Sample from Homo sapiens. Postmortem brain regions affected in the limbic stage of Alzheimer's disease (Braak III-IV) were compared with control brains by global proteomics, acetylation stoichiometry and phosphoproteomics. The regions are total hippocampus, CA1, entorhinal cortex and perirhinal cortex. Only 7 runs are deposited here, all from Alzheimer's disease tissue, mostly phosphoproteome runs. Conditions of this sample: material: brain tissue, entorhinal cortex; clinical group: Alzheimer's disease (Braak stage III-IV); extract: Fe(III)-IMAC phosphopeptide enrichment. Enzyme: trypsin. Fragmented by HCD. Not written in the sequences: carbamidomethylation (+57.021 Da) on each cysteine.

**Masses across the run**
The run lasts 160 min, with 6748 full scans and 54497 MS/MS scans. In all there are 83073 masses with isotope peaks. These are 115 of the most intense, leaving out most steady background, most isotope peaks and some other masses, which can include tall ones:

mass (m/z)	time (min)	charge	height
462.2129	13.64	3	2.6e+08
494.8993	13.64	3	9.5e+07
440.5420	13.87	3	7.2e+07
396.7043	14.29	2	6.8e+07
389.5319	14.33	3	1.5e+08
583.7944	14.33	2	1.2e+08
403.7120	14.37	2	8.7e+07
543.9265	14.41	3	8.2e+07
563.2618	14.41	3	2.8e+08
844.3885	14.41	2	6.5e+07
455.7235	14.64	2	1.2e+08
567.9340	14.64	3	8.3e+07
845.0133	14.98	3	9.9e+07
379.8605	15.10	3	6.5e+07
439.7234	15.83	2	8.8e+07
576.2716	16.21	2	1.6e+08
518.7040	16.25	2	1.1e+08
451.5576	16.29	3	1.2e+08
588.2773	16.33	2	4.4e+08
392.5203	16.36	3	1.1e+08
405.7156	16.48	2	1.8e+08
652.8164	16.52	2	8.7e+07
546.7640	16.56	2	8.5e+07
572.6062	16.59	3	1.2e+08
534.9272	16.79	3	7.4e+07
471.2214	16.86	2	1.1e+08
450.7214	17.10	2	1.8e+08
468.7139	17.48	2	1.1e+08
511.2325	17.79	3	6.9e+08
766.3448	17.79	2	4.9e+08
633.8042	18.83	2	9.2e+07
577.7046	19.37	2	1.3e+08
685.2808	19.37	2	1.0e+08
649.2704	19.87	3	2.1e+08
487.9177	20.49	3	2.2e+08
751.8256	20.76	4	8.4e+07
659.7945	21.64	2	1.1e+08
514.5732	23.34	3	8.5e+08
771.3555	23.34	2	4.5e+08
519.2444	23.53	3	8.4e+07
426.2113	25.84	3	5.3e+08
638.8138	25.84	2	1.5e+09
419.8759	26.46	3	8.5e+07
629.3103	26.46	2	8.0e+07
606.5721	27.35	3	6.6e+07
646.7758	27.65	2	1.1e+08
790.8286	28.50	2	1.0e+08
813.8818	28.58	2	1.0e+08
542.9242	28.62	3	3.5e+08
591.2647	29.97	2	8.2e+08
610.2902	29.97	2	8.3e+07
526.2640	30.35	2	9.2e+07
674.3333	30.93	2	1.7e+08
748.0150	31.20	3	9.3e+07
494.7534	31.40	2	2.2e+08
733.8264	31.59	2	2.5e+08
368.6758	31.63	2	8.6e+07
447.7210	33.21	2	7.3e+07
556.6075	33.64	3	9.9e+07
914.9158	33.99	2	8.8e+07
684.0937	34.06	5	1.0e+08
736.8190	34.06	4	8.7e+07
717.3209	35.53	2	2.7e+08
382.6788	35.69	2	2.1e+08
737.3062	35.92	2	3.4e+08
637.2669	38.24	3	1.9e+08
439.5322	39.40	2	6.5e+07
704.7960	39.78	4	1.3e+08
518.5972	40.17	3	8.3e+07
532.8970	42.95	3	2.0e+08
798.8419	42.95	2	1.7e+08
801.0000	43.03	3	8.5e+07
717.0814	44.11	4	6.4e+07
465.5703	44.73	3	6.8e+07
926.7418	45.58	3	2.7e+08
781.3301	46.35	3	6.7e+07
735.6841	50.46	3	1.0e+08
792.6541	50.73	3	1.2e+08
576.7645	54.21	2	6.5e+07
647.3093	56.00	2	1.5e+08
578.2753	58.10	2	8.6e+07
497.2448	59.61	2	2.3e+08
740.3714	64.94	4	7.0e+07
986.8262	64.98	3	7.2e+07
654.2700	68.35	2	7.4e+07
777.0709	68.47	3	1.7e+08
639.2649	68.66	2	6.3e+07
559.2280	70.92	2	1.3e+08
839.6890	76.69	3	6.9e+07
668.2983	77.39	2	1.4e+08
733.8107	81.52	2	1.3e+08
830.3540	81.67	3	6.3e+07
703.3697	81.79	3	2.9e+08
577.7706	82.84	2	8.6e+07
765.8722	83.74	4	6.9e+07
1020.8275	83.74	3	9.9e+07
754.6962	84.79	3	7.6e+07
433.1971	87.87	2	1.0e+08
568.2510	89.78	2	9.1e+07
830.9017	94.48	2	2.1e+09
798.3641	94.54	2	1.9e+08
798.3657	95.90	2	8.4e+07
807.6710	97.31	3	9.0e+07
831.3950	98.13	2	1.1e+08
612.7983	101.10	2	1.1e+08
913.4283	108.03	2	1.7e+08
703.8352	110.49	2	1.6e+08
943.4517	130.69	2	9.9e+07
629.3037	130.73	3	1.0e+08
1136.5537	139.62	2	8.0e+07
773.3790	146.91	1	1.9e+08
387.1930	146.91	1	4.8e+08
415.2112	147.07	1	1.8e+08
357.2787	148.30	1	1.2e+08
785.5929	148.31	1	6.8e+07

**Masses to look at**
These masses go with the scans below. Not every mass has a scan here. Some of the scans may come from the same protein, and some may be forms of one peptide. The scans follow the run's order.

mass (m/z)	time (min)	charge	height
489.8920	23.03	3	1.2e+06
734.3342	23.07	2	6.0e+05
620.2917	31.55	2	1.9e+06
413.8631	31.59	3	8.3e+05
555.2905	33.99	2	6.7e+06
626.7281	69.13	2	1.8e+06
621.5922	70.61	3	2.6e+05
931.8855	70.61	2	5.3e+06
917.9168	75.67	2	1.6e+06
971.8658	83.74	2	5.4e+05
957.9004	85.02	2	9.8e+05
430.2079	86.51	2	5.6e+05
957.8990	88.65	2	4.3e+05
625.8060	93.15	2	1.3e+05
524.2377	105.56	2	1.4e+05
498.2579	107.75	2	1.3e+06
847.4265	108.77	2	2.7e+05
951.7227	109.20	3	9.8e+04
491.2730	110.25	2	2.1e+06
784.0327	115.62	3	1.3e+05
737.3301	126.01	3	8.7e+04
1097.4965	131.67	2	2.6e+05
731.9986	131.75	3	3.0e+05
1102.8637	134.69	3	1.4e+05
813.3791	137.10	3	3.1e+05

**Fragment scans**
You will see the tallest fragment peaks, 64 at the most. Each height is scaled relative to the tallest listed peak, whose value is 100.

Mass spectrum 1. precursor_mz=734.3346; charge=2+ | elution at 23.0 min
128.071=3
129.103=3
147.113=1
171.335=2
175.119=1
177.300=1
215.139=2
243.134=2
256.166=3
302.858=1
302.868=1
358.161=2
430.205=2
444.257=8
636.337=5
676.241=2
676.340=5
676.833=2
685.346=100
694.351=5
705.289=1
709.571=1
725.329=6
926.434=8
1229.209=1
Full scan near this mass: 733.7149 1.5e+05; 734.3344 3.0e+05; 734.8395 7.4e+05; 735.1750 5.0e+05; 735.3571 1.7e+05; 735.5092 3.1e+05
Rank 1: ARSDEGQLS(ph)PATR
Confidence: 90%
Next best: nothing close
Protein: Plectin (PLEC, Q15149)
Explained peaks: 685.346 (prec-H3PO4^2) | 444.257 (y4) | 926.434 (b9-H3PO4) | 725.329 (prec-H2O^2) | 430.205 (b4) | 175.119 (y1)

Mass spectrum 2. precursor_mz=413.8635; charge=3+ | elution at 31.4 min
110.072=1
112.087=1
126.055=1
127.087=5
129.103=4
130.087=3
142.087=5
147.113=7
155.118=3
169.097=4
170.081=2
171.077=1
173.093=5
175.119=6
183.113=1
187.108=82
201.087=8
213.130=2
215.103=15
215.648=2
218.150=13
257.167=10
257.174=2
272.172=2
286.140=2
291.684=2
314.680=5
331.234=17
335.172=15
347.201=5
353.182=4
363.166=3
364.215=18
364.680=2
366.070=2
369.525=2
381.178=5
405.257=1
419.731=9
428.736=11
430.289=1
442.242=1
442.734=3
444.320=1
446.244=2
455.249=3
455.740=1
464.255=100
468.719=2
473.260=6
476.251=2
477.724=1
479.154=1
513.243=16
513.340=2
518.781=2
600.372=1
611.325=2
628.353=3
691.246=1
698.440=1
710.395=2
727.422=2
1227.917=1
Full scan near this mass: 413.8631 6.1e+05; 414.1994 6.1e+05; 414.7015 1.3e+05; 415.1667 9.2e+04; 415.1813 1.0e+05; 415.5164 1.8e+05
Rank 1: DVAEVDT(ph)VRR
Confidence: 99%
Next best: nothing close
Protein: Plectin (PLEC, Q15149)
Explained peaks: 464.255 (y8-H3PO4^2) | 187.108 (a2) | 364.215 (y6-H3PO4^2) | 513.243 (y8^2) | 215.103 (b2) | 428.736 (y7-H3PO4^2) | 257.167 (y4-H3PO4^2) | 201.087 (internal-AE) | 175.119 (y1) | 314.680 (y5-H3PO4^2) | 173.093 (internal-AE-CO) | 628.353 (y5-H3PO4) | 286.140 (b3) | 215.648 (y3^2) | 727.422 (y6-H3PO4) | 468.719 (y7-H2O^2) | 430.289 (y3) | 112.087 (imm. R-NH3) | 477.724 (y7^2)

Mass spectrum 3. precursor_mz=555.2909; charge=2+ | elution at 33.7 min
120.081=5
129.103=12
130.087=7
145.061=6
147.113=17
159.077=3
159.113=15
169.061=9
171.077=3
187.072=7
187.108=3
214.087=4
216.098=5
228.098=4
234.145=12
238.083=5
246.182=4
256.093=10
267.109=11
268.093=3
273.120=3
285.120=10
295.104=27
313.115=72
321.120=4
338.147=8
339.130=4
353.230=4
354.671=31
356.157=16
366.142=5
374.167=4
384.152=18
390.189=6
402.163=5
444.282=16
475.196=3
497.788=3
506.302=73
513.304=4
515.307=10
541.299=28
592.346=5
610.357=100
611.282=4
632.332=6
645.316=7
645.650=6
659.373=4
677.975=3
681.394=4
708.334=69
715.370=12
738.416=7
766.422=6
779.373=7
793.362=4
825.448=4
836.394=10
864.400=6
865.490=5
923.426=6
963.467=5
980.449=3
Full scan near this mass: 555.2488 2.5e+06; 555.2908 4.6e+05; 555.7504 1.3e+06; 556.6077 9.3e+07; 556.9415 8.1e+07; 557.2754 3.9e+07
Rank 1: RLT(ph)VNEAVK
Confidence: 99%
Next best: nothing close
Protein: Plectin (PLEC, Q15149)
Explained peaks: 506.302 (prec-H3PO4^2) | 147.113 (y1) | 129.103 (y1-H2O) | 130.087 (y1-NH3) | 864.400 (b7) | 766.422 (b7-H3PO4) | 865.490 (b8-H3PO4) | 963.467 (b8) | 353.230 (b3-H3PO4) | 793.362 (b6) | 246.182 (y2) | 659.373 (y6)

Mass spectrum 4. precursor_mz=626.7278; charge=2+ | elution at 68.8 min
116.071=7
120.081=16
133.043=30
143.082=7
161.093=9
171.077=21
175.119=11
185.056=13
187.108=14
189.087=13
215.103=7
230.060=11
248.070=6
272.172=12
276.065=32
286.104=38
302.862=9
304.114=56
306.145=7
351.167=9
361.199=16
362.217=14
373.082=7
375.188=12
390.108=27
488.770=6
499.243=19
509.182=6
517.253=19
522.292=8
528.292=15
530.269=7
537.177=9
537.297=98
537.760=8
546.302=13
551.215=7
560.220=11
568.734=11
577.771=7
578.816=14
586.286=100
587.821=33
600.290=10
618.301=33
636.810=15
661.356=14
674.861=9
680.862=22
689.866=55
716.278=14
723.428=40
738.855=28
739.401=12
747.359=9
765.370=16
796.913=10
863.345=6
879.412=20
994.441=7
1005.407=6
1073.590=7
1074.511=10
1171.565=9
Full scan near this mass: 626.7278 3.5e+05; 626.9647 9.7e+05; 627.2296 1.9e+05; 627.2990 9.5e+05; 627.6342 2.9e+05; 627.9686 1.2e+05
Rank 1: CDNFTSS(ph)WR
Confidence: 65%
Next best: CDNFTS(ph)SWR (confidence 35%)
Too few site-determining ions to place the modification firmly.
Protein: Plectin (PLEC, Q15149)
Explained peaks (top candidate): 618.301 (y5-H3PO4) | 276.065 (b2) | 133.043 (a1) | 390.108 (b3) | 879.412 (y7-H3PO4) | 517.253 (y4-H3PO4) | 361.199 (y2) | 120.081 (imm. F) | 765.370 (y6-H3PO4) | 716.278 (y5) | 175.119 (y1) | 537.177 (b4) | 373.082 (b3-NH3) | 994.441 (y8-H3PO4) | 863.345 (y6) | 248.070 (a2) | 509.182 (a4)

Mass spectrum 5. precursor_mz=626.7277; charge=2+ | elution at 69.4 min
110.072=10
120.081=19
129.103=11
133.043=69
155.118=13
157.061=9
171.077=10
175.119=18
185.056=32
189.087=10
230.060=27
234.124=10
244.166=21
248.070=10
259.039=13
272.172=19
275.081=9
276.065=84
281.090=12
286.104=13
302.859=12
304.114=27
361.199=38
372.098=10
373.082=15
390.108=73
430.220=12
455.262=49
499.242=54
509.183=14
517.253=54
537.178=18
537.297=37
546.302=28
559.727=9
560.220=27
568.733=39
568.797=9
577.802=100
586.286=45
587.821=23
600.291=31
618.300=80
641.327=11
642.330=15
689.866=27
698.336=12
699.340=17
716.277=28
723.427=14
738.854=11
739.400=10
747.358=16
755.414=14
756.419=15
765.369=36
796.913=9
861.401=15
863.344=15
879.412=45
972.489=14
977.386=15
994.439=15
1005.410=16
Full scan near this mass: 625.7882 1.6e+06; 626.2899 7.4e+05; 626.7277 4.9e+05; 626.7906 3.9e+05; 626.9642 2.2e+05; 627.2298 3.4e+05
Rank 1: CDNFTSS(ph)WR
Confidence: 98%
Next best: nothing close
Protein: Plectin (PLEC, Q15149)
Explained peaks: 276.065 (b2) | 618.300 (y5-H3PO4) | 390.108 (b3) | 133.043 (a1) | 517.253 (y4-H3PO4) | 879.412 (y7-H3PO4) | 361.199 (y2) | 765.369 (y6-H3PO4) | 716.277 (y5) | 120.081 (imm. F) | 175.119 (y1) | 537.178 (b4) | 994.439 (y8-H3PO4) | 373.082 (b3-NH3) | 977.386 (y7) | 863.344 (y6) | 509.183 (a4) | 430.220 (y3-H3PO4) | 372.098 (b3-H2O) | 248.070 (a2) | 189.087 (internal-TS) | 171.077 (internal-TS-H2O)

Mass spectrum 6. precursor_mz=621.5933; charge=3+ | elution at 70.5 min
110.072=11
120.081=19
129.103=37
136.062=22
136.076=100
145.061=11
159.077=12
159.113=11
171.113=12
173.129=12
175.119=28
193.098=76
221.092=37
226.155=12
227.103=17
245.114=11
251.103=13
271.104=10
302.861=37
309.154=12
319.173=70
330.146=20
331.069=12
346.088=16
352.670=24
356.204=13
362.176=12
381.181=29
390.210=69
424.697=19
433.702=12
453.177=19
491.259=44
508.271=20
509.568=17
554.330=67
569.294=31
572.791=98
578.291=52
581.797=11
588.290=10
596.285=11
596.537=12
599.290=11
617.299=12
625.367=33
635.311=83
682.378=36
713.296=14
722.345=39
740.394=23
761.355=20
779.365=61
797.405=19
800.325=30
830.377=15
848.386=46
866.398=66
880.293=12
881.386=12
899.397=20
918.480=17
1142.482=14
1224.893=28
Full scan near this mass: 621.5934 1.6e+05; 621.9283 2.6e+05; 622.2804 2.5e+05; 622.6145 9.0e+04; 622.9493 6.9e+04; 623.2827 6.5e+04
Rank 1: GYYS(ph)PYSVSGSGSTAGSR
Confidence: 98%
Next best: nothing close
Protein: Plectin (PLEC, Q15149)
Explained peaks: 136.076 (imm. Y) | 635.311 (y7) | 193.098 (a2) | 319.173 (y3) | 390.210 (y4) | 866.398 (y10) | 779.365 (y9) | 578.291 (y6) | 848.386 (y10-H2O) | 491.259 (y5) | 722.345 (y8) | 221.092 (b2) | 800.325 (b7-H3PO4) | 381.181 (y9-H2O^2) | 175.119 (y1) | 352.670 (y8-H2O^2) | 899.397 (b8-H3PO4) | 761.355 (y9-H2O) | 424.697 (y10-H2O^2) | 453.177 (b4-H3PO4) | 713.296 (b6-H3PO4) | 251.103 (internal-YS) | 331.069 (internal-YS(ph)) | 617.299 (y7-H2O) | 433.702 (y10^2) | 880.293 (b7-H2O) | 309.154 (y7-H2O^2) | 145.061 (internal-SG)

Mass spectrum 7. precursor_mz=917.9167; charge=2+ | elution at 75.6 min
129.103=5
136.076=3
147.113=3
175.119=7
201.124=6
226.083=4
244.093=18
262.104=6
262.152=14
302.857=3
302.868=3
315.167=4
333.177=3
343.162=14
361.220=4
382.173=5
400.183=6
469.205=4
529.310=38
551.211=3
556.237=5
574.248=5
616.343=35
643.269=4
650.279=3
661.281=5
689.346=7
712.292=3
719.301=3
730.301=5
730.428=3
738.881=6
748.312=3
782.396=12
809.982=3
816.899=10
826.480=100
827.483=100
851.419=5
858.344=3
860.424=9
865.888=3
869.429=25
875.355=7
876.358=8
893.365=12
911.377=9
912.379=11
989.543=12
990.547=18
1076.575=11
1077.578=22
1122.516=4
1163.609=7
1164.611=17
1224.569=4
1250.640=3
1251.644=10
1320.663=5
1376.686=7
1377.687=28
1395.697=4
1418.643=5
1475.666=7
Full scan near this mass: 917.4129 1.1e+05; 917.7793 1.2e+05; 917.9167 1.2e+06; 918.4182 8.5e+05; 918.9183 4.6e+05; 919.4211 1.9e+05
Rank 1: SSSVGS(ph)SSSYPISPAVSR
Confidence: 85%
Next best: SSSVGSS(ph)SSYPISPAVSR (confidence 5%)
Too few site-determining ions to place the modification firmly.
Protein: Plectin (PLEC, Q15149)
Explained peaks (top candidate): 827.483 (y8 13C) | 826.480 (y8) | 529.310 (y5) | 616.343 (y6) | 244.093 (b3-H2O) | 262.152 (y2) | 343.162 (b4-H2O) | 989.543 (y9) | 1076.575 (y10) | 911.377 (b10-H3PO4) | 1163.609 (y11) | 1376.686 (y14-H3PO4) | 175.119 (y1) | 262.104 (b3) | 201.124 (internal-IS) | 400.183 (b5-H2O) | 574.248 (b7-H3PO4) | 661.281 (b8-H3PO4) | 361.220 (y3) | 136.076 (imm. Y) | 865.888 (y17-NH3^2) | 1250.640 (y12) | 748.312 (b9-H3PO4)

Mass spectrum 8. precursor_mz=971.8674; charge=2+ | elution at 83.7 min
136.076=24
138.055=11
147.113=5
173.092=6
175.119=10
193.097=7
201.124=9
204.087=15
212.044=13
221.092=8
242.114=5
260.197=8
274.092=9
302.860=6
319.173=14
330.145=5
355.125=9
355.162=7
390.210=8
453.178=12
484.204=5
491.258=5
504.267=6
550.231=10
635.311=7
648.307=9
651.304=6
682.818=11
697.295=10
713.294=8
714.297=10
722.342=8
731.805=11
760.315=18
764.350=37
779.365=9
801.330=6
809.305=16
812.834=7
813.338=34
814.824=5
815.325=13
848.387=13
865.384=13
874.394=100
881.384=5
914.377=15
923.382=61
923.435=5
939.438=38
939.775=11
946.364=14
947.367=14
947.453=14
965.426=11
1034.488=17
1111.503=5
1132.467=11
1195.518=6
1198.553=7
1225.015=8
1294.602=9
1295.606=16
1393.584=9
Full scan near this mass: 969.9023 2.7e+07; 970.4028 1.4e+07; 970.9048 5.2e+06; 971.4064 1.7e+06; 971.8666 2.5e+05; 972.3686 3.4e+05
Relative to scan 6, this peptide measures about 79.96 Da heavier. Shared peaks include scan 6's b2, y1, y3, y4, y5, y7, y8 and y9. Moved by the same mass: scan 6's y10 to 946.364.
Rank 1: GYYS(ph)PYSVS(ph)GSGSTAGSR
Confidence: 99%
Next best: nothing close
Protein: Plectin (PLEC, Q15149)
Explained peaks: 136.076 (imm. Y) | 1034.488 (y12-H3PO4) | 947.367 (y10 13C) | 319.173 (y3) | 947.453 (y11-H3PO4) | 946.364 (y10) | 848.387 (y10-H3PO4) | 453.178 (b4-H3PO4) | 1132.467 (y12) | 175.119 (y1) | 550.231 (b5-H3PO4) | 1294.602 (y14-H3PO4) | 779.365 (y9) | 713.294 (b6-H3PO4) | 221.092 (b2) | 390.210 (y4) | 722.342 (y8) | 812.834 (y16-H3PO4^2) | 635.311 (y7) | 193.097 (a2) | 491.258 (y5)

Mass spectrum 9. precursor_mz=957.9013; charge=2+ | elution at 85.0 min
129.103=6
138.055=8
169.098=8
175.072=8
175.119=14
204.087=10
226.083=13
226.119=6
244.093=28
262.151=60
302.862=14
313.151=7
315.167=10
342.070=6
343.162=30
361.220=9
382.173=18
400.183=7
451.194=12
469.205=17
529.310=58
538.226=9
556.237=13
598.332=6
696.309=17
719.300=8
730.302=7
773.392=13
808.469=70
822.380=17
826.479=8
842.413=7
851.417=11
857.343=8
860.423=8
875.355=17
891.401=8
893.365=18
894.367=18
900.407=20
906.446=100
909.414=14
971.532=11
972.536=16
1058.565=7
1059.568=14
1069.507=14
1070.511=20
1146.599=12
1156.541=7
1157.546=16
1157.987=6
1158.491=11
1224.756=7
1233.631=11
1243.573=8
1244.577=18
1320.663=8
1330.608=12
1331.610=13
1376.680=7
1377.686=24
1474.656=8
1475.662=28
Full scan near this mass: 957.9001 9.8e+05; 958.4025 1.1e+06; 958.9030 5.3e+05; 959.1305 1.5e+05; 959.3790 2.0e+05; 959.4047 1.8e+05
Against scan 7, this peptide measures about 79.97 Da heavier. The peaks in common include that scan's y1, y2, y3 and y5. Shifted by that mass: that scan's b3 to 342.070, y6 to 696.309, y8 to 906.446, y9 to 1069.507, y10 to 1156.541.
Rank 1: SSS(ph)VGSSSSYPIS(ph)PAVSR
Confidence: 90%
Next best: SS(ph)SVGSSSSYPIS(ph)PAVSR (confidence 5%)
Too few site-determining ions to place the modification firmly.
Protein: Plectin (PLEC, Q15149)
Explained peaks (top candidate): 906.446 (y8) | 808.469 (y8-H3PO4) | 262.151 (y2) | 529.310 (y5) | 343.162 (b4-H3PO4) | 244.093 (b3-H3PO4) | 696.309 (y6) | 1069.507 (y9) | 175.119 (y1) | 1331.610 (y12 13C) | 1330.608 (y12) | 971.532 (y9-H3PO4) | 361.220 (y3) | 1474.656 (y14) | 1243.573 (y11) | 169.098 (internal-PA) | 175.072 (b2) | 1156.541 (y10) | 1058.565 (y10-H3PO4) | 400.183 (b5-H3PO4) | 1376.680 (y14-H3PO4) | 342.070 (b3) | 598.332 (y6-H3PO4)

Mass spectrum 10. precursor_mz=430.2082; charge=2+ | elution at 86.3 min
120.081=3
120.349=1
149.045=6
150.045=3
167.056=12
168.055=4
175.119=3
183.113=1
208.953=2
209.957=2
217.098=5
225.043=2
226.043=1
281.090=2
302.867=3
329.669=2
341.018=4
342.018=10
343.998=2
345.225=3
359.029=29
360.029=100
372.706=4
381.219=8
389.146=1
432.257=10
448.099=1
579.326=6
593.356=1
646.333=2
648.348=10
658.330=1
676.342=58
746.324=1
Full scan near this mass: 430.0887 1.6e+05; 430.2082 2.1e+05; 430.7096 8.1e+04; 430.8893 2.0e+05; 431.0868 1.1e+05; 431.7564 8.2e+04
Rank 1: LS(ph)FSGLR
Confidence: 95%
Next best: nothing close
Protein: Plectin (PLEC, Q15149)
Explained peaks: 648.348 (y6-H3PO4) | 432.257 (y4) | 381.219 (prec-H3PO4^2) | 579.326 (y5) | 345.225 (y3) | 120.081 (imm. F) | 175.119 (y1) | 281.090 (b2) | 183.113 (b2-H3PO4) | 746.324 (y6)

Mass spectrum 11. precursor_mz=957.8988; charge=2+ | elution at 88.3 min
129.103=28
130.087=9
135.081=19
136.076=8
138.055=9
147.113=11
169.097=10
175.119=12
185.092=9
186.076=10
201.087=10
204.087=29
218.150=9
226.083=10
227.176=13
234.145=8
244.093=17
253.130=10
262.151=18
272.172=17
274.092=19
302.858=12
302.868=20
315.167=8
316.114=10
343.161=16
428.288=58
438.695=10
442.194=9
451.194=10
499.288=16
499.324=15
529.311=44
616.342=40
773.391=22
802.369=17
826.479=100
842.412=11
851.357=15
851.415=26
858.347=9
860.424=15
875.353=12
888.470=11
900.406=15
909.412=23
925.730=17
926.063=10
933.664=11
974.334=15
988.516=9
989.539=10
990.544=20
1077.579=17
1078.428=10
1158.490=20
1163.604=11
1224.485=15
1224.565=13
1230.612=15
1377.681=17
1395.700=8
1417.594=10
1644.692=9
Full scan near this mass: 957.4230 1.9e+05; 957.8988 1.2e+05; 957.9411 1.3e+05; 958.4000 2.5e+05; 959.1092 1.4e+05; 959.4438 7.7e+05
Rank 1: SSSVGS(ph)S(ph)SSYPISPAVSR
Confidence: 15%
Next best: SSS(ph)VGSS(ph)SSYPISPAVSR (confidence 15%); S(ph)SSVGSS(ph)SSYPISPAVSR (confidence 15%); SSS(ph)VGS(ph)SSSYPISPAVSR (confidence 10%)
Too few site-determining ions to place the modification firmly.
Protein: Plectin (PLEC, Q15149), if the peptide is right
Explained peaks (top candidate): 826.479 (y8) | 529.311 (y5) | 616.342 (y6) | 262.151 (y2) | 244.093 (b3-H2O) | 343.161 (b4-H2O) | 175.119 (y1) | 1163.604 (y11) | 989.539 (y9) | 136.076 (imm. Y)

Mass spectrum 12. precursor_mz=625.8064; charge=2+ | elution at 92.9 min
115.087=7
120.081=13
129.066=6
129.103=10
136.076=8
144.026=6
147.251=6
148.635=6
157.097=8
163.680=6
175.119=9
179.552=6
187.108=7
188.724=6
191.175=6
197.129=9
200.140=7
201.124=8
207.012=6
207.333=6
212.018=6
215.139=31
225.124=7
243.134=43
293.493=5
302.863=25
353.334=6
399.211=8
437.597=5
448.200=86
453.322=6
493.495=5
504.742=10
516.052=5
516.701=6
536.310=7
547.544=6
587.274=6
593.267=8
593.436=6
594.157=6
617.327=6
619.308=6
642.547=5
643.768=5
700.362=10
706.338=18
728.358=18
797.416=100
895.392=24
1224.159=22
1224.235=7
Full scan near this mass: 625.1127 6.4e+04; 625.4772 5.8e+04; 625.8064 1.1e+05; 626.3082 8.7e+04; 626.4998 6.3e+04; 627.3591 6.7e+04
Rank 1: ELIPT(ph)EEALR
Confidence: 90%
Next best: nothing close
Protein: Plectin (PLEC, Q15149)
Explained peaks: 797.416 (y7-H3PO4) | 448.200 (y7^2) | 243.134 (b2) | 215.139 (a2) | 895.392 (y7) | 504.742 (y8^2) | 700.362 (y6-H3PO4) | 175.119 (y1) | 399.211 (y7-H3PO4^2) | 225.124 (b2-H2O) | 536.310 (b5-H3PO4) | 617.327 (y5)

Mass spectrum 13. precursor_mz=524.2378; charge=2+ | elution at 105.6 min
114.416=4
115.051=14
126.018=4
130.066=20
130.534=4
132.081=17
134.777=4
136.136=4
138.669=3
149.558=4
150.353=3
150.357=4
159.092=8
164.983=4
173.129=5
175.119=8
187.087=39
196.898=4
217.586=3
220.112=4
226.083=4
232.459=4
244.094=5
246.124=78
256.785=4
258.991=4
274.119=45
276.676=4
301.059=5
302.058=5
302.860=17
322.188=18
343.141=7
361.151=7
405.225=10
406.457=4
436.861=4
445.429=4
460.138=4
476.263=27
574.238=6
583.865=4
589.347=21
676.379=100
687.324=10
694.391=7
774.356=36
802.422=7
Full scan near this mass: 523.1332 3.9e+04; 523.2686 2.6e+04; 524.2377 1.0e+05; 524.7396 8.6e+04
Rank 1: SWSLAT(ph)FR
Confidence: 99%
Next best: nothing close
Protein: Plectin (PLEC, Q15149)
Explained peaks: 676.379 (y6-H3PO4) | 246.124 (a2) | 274.119 (b2) | 774.356 (y6) | 476.263 (y4-H3PO4) | 589.347 (y5-H3PO4) | 322.188 (y2) | 405.225 (y3-H3PO4) | 687.324 (y5) | 159.092 (imm. W) | 175.119 (y1) | 361.151 (b3) | 343.141 (b3-H2O) | 574.238 (y4)

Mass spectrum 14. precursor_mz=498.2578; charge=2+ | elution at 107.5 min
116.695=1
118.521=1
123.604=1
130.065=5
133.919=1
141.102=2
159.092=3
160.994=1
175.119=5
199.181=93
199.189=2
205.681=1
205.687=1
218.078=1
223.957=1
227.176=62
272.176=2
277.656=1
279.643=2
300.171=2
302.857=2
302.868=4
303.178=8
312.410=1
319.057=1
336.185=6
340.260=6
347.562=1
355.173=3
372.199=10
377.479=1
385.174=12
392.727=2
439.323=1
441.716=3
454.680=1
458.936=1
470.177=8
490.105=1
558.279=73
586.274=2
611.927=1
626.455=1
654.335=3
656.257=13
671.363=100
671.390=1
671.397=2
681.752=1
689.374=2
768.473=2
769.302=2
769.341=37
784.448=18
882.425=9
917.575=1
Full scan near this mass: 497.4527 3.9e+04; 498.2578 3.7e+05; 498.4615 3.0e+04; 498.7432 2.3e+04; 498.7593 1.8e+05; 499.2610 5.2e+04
Rank 1: LLLWS(ph)QR
Confidence: 99%
Next best: nothing close
Protein: Plectin (PLEC, Q15149)
Explained peaks: 671.363 (y5-H3PO4) | 199.181 (a2) | 558.279 (y4-H3PO4) | 227.176 (b2) | 769.341 (y5) | 784.448 (y6-H3PO4) | 656.257 (y4) | 385.174 (y5^2) | 372.199 (y3-H3PO4) | 882.425 (y6) | 470.177 (y3) | 303.178 (y2) | 336.185 (y5-H3PO4^2) | 340.260 (b3) | 175.119 (y1) | 441.716 (y6^2) | 159.092 (imm. W) | 272.176 (internal-LW-CO) | 392.727 (y6-H3PO4^2) | 300.171 (internal-LW) | 279.643 (y4-H3PO4^2)

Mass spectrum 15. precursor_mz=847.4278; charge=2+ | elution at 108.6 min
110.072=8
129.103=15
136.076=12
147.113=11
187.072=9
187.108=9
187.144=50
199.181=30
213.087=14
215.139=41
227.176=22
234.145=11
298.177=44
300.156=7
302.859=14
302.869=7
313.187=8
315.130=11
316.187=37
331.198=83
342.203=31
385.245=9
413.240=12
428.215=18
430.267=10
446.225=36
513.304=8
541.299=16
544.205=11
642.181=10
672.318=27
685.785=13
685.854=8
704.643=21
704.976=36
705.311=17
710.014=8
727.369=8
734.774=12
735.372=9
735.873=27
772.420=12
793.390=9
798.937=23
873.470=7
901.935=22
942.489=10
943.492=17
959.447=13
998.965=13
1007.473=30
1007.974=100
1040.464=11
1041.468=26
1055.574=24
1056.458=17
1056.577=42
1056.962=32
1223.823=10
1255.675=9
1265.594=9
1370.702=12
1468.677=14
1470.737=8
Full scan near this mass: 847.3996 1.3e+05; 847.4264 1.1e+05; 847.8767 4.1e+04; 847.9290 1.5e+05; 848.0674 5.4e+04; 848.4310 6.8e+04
Rank 1: LLDAQLS(ph)TGGIVDPSK
Confidence: 98%
Next best: nothing close
Protein: Plectin (PLEC, Q15149)
Explained peaks: 331.198 (y3) | 446.225 (y4) | 342.203 (b3) | 199.181 (a2) | 1055.574 (y11-H3PO4) | 227.176 (b2) | 428.215 (y4-H2O) | 541.299 (b5) | 129.103 (y1-H2O) | 772.420 (y8) | 413.240 (b4) | 147.113 (y1) | 1040.464 (y10) | 315.130 (internal-DAQ) | 234.145 (y2) | 942.489 (y10-H3PO4) | 385.245 (a4) | 513.304 (a5) | 313.187 (y3-H2O) | 300.156 (internal-LDA) | 873.470 (y9)

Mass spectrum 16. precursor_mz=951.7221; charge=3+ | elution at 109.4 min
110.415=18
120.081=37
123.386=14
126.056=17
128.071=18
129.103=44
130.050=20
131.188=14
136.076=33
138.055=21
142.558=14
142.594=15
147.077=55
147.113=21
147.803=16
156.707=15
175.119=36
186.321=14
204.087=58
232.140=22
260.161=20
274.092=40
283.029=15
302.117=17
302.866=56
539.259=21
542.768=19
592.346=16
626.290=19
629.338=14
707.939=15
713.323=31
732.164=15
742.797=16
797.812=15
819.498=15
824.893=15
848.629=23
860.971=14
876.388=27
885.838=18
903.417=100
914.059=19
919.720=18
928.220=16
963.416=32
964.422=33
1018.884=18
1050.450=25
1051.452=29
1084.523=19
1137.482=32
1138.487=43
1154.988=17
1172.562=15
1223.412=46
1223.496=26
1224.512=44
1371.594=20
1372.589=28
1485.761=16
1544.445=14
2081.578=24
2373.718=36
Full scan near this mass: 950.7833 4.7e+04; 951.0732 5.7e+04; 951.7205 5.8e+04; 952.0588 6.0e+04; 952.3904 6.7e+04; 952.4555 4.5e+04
Rank 1: RGS(ph)FDATGSGFSMTFSSSSYSSSGYGR
Confidence: 30%
Next best: RGSFDATGSGFS(ph)MTFSSSSYSSSGYGR (confidence 20%); RGSFDAT(ph)GSGFSMTFSSSSYSSSGYGR (confidence 20%); RGSFDATGS(ph)GFSMTFSSSSYSSSGYGR (confidence 15%)
Too few site-determining ions to place the modification firmly.
Protein: Plectin (PLEC, Q15149)
Explained peaks (top candidate): 1224.512 (y12) | 1138.487 (y11 13C) | 120.081 (imm. F) | 175.119 (y1) | 136.076 (imm. Y) | 964.422 (y9 13C) | 1137.482 (y11) | 963.416 (y9) | 713.323 (y7) | 1051.452 (y10 13C) | 1372.589 (y13 13C) | 876.388 (y8) | 1050.450 (y10) | 232.140 (y2) | 539.259 (y5) | 1371.594 (y13) | 626.290 (y6)

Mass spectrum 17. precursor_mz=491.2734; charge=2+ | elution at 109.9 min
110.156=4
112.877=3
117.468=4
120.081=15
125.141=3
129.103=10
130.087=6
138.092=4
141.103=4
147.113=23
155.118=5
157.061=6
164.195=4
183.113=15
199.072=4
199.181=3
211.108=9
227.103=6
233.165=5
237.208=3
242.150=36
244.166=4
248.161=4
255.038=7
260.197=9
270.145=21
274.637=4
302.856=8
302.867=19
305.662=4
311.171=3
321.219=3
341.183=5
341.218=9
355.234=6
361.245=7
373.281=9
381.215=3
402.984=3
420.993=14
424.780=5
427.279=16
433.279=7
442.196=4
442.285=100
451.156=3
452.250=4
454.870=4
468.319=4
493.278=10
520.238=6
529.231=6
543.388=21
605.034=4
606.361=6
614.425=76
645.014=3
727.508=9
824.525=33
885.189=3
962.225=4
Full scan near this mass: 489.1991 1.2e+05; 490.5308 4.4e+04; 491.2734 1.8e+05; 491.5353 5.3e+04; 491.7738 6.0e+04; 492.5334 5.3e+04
Rank 1: S(ph)SIAGLLLK
Confidence: 50%
Next best: SS(ph)IAGLLLK (confidence 50%)
Too few site-determining ions to place the modification firmly.
Protein: Plectin (PLEC, Q15149)
Explained peaks (top candidate): 442.285 (prec-H3PO4^2) | 614.425 (y6) | 242.150 (internal-IAG) | 147.113 (y1) | 543.388 (y5) | 270.145 (b3-H3PO4) | 129.103 (y1-H2O) | 373.281 (y3) | 260.197 (y2) | 727.508 (y7) | 255.038 (b2) | 355.234 (internal-IAGL) | 157.061 (b2-H3PO4) | 130.087 (y1-NH3) | 341.183 (b4-H3PO4)

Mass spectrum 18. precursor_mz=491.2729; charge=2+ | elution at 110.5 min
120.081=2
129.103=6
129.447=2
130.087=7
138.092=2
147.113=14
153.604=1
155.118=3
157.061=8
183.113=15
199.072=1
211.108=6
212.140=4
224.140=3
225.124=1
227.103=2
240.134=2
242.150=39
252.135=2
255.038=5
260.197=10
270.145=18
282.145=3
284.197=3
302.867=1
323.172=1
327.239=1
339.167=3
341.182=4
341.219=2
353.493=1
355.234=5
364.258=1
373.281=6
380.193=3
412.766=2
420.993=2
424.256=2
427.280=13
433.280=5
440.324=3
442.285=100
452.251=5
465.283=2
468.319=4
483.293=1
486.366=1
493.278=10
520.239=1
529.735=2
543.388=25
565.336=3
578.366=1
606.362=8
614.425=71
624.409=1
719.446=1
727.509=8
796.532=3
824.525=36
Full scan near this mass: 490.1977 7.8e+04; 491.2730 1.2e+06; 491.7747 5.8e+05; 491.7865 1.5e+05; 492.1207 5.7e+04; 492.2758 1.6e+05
Rank 1: S(ph)SIAGLLLK
Confidence: 50%
Next best: SS(ph)IAGLLLK (confidence 45%)
Too few site-determining ions to place the modification firmly.
Protein: Plectin (PLEC, Q15149)
Explained peaks (top candidate): 442.285 (prec-H3PO4^2) | 614.425 (y6) | 242.150 (internal-IAG) | 543.388 (y5) | 270.145 (b3-H3PO4) | 147.113 (y1) | 260.197 (y2) | 727.509 (y7) | 157.061 (b2-H3PO4) | 130.087 (y1-NH3) | 373.281 (y3) | 129.103 (y1-H2O) | 255.038 (b2) | 355.234 (internal-IAGL) | 341.182 (b4-H3PO4) | 284.197 (internal-GLL) | 796.532 (y8-H2O) | 486.366 (y4) | 364.258 (y7^2)

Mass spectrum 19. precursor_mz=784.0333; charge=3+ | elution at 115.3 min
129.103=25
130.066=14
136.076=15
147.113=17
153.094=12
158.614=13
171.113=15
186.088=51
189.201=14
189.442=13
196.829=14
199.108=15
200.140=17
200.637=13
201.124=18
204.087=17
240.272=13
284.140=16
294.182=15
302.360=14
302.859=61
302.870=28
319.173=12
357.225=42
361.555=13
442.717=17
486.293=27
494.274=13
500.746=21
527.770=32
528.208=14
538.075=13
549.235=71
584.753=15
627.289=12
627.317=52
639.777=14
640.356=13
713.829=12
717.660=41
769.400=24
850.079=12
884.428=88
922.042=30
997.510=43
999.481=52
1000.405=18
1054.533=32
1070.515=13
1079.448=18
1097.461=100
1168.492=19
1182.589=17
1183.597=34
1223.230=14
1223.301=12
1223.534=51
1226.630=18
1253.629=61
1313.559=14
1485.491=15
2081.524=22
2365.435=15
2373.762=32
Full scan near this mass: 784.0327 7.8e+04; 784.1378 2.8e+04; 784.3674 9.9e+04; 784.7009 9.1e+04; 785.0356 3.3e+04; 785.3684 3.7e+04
Rank 1: RLSPWEDLGQAPTMDS(ph)PLEK
Confidence: 99%
Next best: nothing close
Protein: Phospholipid phosphatase-related protein type 2 (PLPPR2, Q96GM1)
Explained peaks: 1097.461 (y9) | 884.428 (b7) | 549.235 (y9^2) | 1253.629 (b11) | 627.317 (b11^2) | 999.481 (y9-H3PO4) | 186.088 (internal-GQ) | 997.510 (b8) | 357.225 (b3) | 1054.533 (b9) | 527.770 (b9^2) | 486.293 (y4) | 129.103 (y1-H2O) | 769.400 (b6) | 1168.492 (y10) | 201.124 (internal-LS) | 1000.405 (y8) | 1079.448 (y9-H2O) | 442.717 (b7^2) | 147.113 (y1) | 1182.589 (b10) | 284.140 (internal-PW) | 199.108 (internal-PT) | 171.113 (internal-LG) | 584.753 (y10^2) | 639.777 (y11-H2O^2) | 528.208 (internal-PWED) | 640.356 (b5) | 1070.515 (y10-H3PO4)

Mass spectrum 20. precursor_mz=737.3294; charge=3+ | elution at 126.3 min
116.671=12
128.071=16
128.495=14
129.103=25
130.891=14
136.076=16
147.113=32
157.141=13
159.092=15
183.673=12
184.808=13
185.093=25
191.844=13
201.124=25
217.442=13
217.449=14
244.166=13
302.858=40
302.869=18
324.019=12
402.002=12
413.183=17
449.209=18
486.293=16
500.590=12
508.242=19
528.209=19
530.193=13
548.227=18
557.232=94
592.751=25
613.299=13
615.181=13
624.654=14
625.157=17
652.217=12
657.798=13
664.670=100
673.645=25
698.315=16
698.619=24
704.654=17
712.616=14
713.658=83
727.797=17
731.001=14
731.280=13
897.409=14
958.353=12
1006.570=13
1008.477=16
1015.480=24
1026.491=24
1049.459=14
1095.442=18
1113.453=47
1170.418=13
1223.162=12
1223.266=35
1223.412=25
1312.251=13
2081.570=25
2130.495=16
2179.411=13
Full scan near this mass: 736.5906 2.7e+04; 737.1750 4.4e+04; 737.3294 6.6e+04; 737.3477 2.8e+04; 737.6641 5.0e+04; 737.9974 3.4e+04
Rank 1: LSPWEDLGQAPTM(ox)DS(ph)PLEK
Confidence: 85%
Next best: nothing close
Protein: Phospholipid phosphatase-related protein type 2 (PLPPR2, Q96GM1)
Explained peaks: 557.232 (y9^2) | 1113.453 (y9) | 147.113 (y1) | 201.124 (b2) | 592.751 (y10^2) | 129.103 (y1-H2O) | 1015.480 (y9-H3PO4) | 1026.491 (b9) | 528.209 (internal-PWED) | 508.242 (y9-H3PO4^2) | 548.227 (y9-H2O^2) | 1095.442 (y9-H2O) | 413.183 (internal-PWE) | 486.293 (y4) | 1008.477 (b9-H2O) | 698.315 (internal-PWEDLG) | 159.092 (imm. W) | 1049.459 (y9-CH4SO) | 613.299 (b5)

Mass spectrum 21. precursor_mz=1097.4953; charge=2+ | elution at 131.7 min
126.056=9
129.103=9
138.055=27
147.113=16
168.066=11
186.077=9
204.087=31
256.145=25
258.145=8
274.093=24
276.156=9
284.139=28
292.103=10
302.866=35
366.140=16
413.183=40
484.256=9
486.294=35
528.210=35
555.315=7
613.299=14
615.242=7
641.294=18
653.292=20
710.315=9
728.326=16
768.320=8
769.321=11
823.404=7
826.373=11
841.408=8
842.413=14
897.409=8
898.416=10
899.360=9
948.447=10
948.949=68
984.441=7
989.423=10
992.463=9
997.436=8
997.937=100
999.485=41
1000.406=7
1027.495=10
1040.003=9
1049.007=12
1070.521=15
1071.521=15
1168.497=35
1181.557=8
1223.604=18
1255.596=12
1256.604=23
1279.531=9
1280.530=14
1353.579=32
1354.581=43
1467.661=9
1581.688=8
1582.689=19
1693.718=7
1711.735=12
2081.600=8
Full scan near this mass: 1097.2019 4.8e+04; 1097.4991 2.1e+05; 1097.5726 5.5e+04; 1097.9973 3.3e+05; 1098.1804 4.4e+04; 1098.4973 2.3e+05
Against scan 20, this peptide measures about 15.99 Da lighter. Recurring here: that scan's b5, y1 and y4.
Rank 1: LSPWEDLGQAPTMDS(ph)PLEK
Confidence: 99%
Next best: nothing close
Protein: Phospholipid phosphatase-related protein type 2 (PLPPR2, Q96GM1)
Explained peaks: 1354.581 (y12 13C) | 999.485 (y9-H3PO4) | 413.183 (internal-PWE) | 1168.497 (y10) | 528.210 (internal-PWED) | 486.294 (y4) | 1353.579 (y12) | 653.292 (y5) | 641.294 (internal-PWEDL) | 728.326 (b6) | 147.113 (y1) | 1071.521 (y10-H3PO4 13C) | 1070.521 (y10-H3PO4) | 613.299 (b5) | 1255.596 (y12-H3PO4) | 948.447 (y17-H3PO4^2) | 899.360 (y7) | 129.103 (y1-H2O) | 276.156 (y2) | 1279.531 (y11-NH3) | 484.256 (b4) | 710.315 (b6-H2O) | 1581.688 (y14) | 768.320 (y6) | 258.145 (y2-H2O) | 997.436 (y17^2) | 841.408 (b7) | 1000.406 (y8) | 1693.718 (y15-NH3) | 823.404 (b7-H2O) | 555.315 (y5-H3PO4)

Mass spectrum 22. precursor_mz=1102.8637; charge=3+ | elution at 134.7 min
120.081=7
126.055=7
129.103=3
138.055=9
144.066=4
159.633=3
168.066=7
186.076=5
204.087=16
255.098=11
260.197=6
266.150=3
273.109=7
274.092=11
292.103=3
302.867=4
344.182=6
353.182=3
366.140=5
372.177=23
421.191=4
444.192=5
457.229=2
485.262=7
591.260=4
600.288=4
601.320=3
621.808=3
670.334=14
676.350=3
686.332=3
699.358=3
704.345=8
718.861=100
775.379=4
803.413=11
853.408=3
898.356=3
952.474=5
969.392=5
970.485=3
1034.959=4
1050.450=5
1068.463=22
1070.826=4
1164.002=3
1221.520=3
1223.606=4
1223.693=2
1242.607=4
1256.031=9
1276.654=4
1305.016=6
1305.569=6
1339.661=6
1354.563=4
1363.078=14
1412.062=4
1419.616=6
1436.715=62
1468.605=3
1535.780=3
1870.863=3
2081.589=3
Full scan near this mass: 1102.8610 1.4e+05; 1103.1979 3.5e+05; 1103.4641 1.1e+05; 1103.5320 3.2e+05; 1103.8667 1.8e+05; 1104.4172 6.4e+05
Rank 1: VLSSSGS(ph)EAAVPSVCFLVPPPNQEAQEAVTR
Confidence: 30%
Next best: VLSS(ph)SGSEAAVPSVCFLVPPPNQEAQEAVTR (confidence 20%); VLS(ph)SSGSEAAVPSVCFLVPPPNQEAQEAVTR (confidence 20%); VLSSS(ph)GSEAAVPSVCFLVPPPNQEAQEAVTR (confidence 20%)
Too few site-determining ions to place the modification firmly.
Protein: Plectin (PLEC, Q15149)
Explained peaks (top candidate): 718.861 (y13^2) | 1436.715 (y13) | 1068.463 (b11) | 670.334 (y12^2) | 704.345 (internal-PSVCFL) | 120.081 (imm. F) | 1339.661 (y12) | 969.392 (b10) | 444.192 (internal-PSVC) | 1050.450 (b11-H2O) | 421.191 (internal-CFL) | 1242.607 (y11) | 591.260 (internal-PSVCF) | 621.808 (y11^2) | 1535.780 (y14) | 1870.863 (b18) | 970.485 (b11-H3PO4) | 898.356 (b9)

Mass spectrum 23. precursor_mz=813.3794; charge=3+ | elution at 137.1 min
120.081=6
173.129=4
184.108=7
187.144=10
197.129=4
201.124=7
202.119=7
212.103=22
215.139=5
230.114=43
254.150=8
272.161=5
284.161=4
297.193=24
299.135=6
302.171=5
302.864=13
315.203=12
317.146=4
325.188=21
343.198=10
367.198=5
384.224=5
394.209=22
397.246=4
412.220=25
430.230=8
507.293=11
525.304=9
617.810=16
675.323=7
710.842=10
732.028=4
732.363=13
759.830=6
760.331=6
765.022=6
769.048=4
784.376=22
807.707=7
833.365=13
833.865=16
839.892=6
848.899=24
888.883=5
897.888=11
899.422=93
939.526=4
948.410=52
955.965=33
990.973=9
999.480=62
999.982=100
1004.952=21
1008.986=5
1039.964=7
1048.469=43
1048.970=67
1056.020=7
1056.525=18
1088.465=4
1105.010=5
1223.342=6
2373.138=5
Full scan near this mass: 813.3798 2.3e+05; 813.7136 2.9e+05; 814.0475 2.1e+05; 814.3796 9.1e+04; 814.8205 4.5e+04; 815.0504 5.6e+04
Rank 1: AGTLSITEFADMLSGNAGGFRS(ph)R
Confidence: 60%
Next best: AGTLSITEFADMLS(ph)GNAGGFRSR (confidence 30%)
Too few site-determining ions to place the modification firmly.
Protein: Plectin (PLEC, Q15149)
Explained peaks (top candidate): 999.982 (y19-H3PO4^2 13C) | 899.422 (y17-H3PO4^2) | 1048.970 (y19^2 13C) | 999.480 (y19-H3PO4^2) | 948.410 (y17^2) | 230.114 (b3) | 1048.469 (y19^2) | 955.965 (y18-H3PO4^2) | 412.220 (b5-H2O) | 848.899 (y16-H3PO4^2) | 784.376 (y15-H3PO4^2) | 212.103 (b3-H2O) | 325.188 (b4-H2O) | 1004.952 (y18^2) | 1056.525 (y20-H3PO4^2 13C) | 617.810 (y12-H3PO4^2) | 833.865 (y15^2 13C) | 833.365 (y15^2) | 315.203 (a4) | 897.888 (y16^2) | 710.842 (y14-H3PO4^2) | 187.144 (internal-TL-CO) | 343.198 (b4) | 525.304 (b6-H2O) | 430.230 (b5) | 254.150 (internal-GTL-H2O) | 675.323 (y13-H3PO4^2) | 202.119 (a3) | 1056.020 (y20-H3PO4^2) | 807.707 (prec-NH3^3) | 1039.964 (y19-NH3^2) | 201.124 (internal-LS) | 760.331 (y14^2 13C) | 759.830 (y14^2) | 120.081 (imm. F) | 888.883 (y16-H2O^2) | 302.171 (internal-TLS) | 215.139 (internal-TL) | 1105.010 (y20^2) | 272.161 (internal-GTL) | 197.129 (internal-TL-H2O) | 1088.465 (y10) | 284.161 (internal-TLS-H2O) | 173.129 (internal-LS-CO)

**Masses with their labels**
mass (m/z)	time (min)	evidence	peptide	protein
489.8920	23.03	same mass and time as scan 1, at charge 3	ARSDEGQLS(ph)PATR	PLEC
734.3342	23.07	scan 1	ARSDEGQLS(ph)PATR	PLEC
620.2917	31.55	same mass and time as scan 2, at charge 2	DVAEVDT(ph)VRR	PLEC
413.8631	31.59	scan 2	DVAEVDT(ph)VRR	PLEC
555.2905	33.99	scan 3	RLT(ph)VNEAVK	PLEC
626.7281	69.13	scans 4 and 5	CDNFTSS(ph)WR	PLEC
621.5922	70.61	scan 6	GYYS(ph)PYSVSGSGSTAGSR	PLEC
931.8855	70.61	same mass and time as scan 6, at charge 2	GYYS(ph)PYSVSGSGSTAGSR	PLEC
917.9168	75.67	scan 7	SSSVGS(ph)SSSYPISPAVSR (site uncertain)	PLEC
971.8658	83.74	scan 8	GYYS(ph)PYSVS(ph)GSGSTAGSR	PLEC
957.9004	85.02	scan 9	SSS(ph)VGSSSSYPIS(ph)PAVSR (site uncertain)	PLEC
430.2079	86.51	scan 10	LS(ph)FSGLR	PLEC
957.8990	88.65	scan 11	SSSVGS(ph)S(ph)SSYPISPAVSR (only a guess)	PLEC, if the peptide is right
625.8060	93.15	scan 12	ELIPT(ph)EEALR	PLEC
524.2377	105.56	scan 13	SWSLAT(ph)FR	PLEC
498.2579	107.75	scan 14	LLLWS(ph)QR	PLEC
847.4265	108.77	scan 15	LLDAQLS(ph)TGGIVDPSK	PLEC
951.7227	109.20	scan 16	RGS(ph)FDATGSGFSMTFSSSSYSSSGYGR (site uncertain)	PLEC
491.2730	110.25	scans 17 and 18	S(ph)SIAGLLLK (site uncertain)	PLEC
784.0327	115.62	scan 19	RLSPWEDLGQAPTMDS(ph)PLEK	PLPPR2
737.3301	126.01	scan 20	LSPWEDLGQAPTM(ox)DS(ph)PLEK	PLPPR2
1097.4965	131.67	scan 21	LSPWEDLGQAPTMDS(ph)PLEK	PLPPR2
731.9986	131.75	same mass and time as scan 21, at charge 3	LSPWEDLGQAPTMDS(ph)PLEK	PLPPR2
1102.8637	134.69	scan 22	VLSSSGS(ph)EAAVPSVCFLVPPPNQEAQEAVTR (site uncertain)	PLEC
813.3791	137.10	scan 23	AGTLSITEFADMLSGNAGGFRS(ph)R (site uncertain)	PLEC

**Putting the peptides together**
- Scans 1, 2, 3, 4, 5, 6, 7, 8, 9, 10, 12, 13, 14, 15, 16, 17, 18, 22 and 23: 15 peptides of Plectin (PLEC, Q15149). These scans cover residues 301-307, 317-325, 712-724, 978-1008, 1045-1052, 2833-2841, 2884-2892, 3146-3155, 3270-3285, 3440-3446, 3926-3935, 4361-4401, 4610-4627 and 4640-4666 of its 4684 residues. Scan 11 may belong here too.
- Scans 19, 20 and 21: 2 peptides of Phospholipid phosphatase-related protein type 2 (PLPPR2, Q96GM1). These scans cover residues 297-316 of its 343 residues.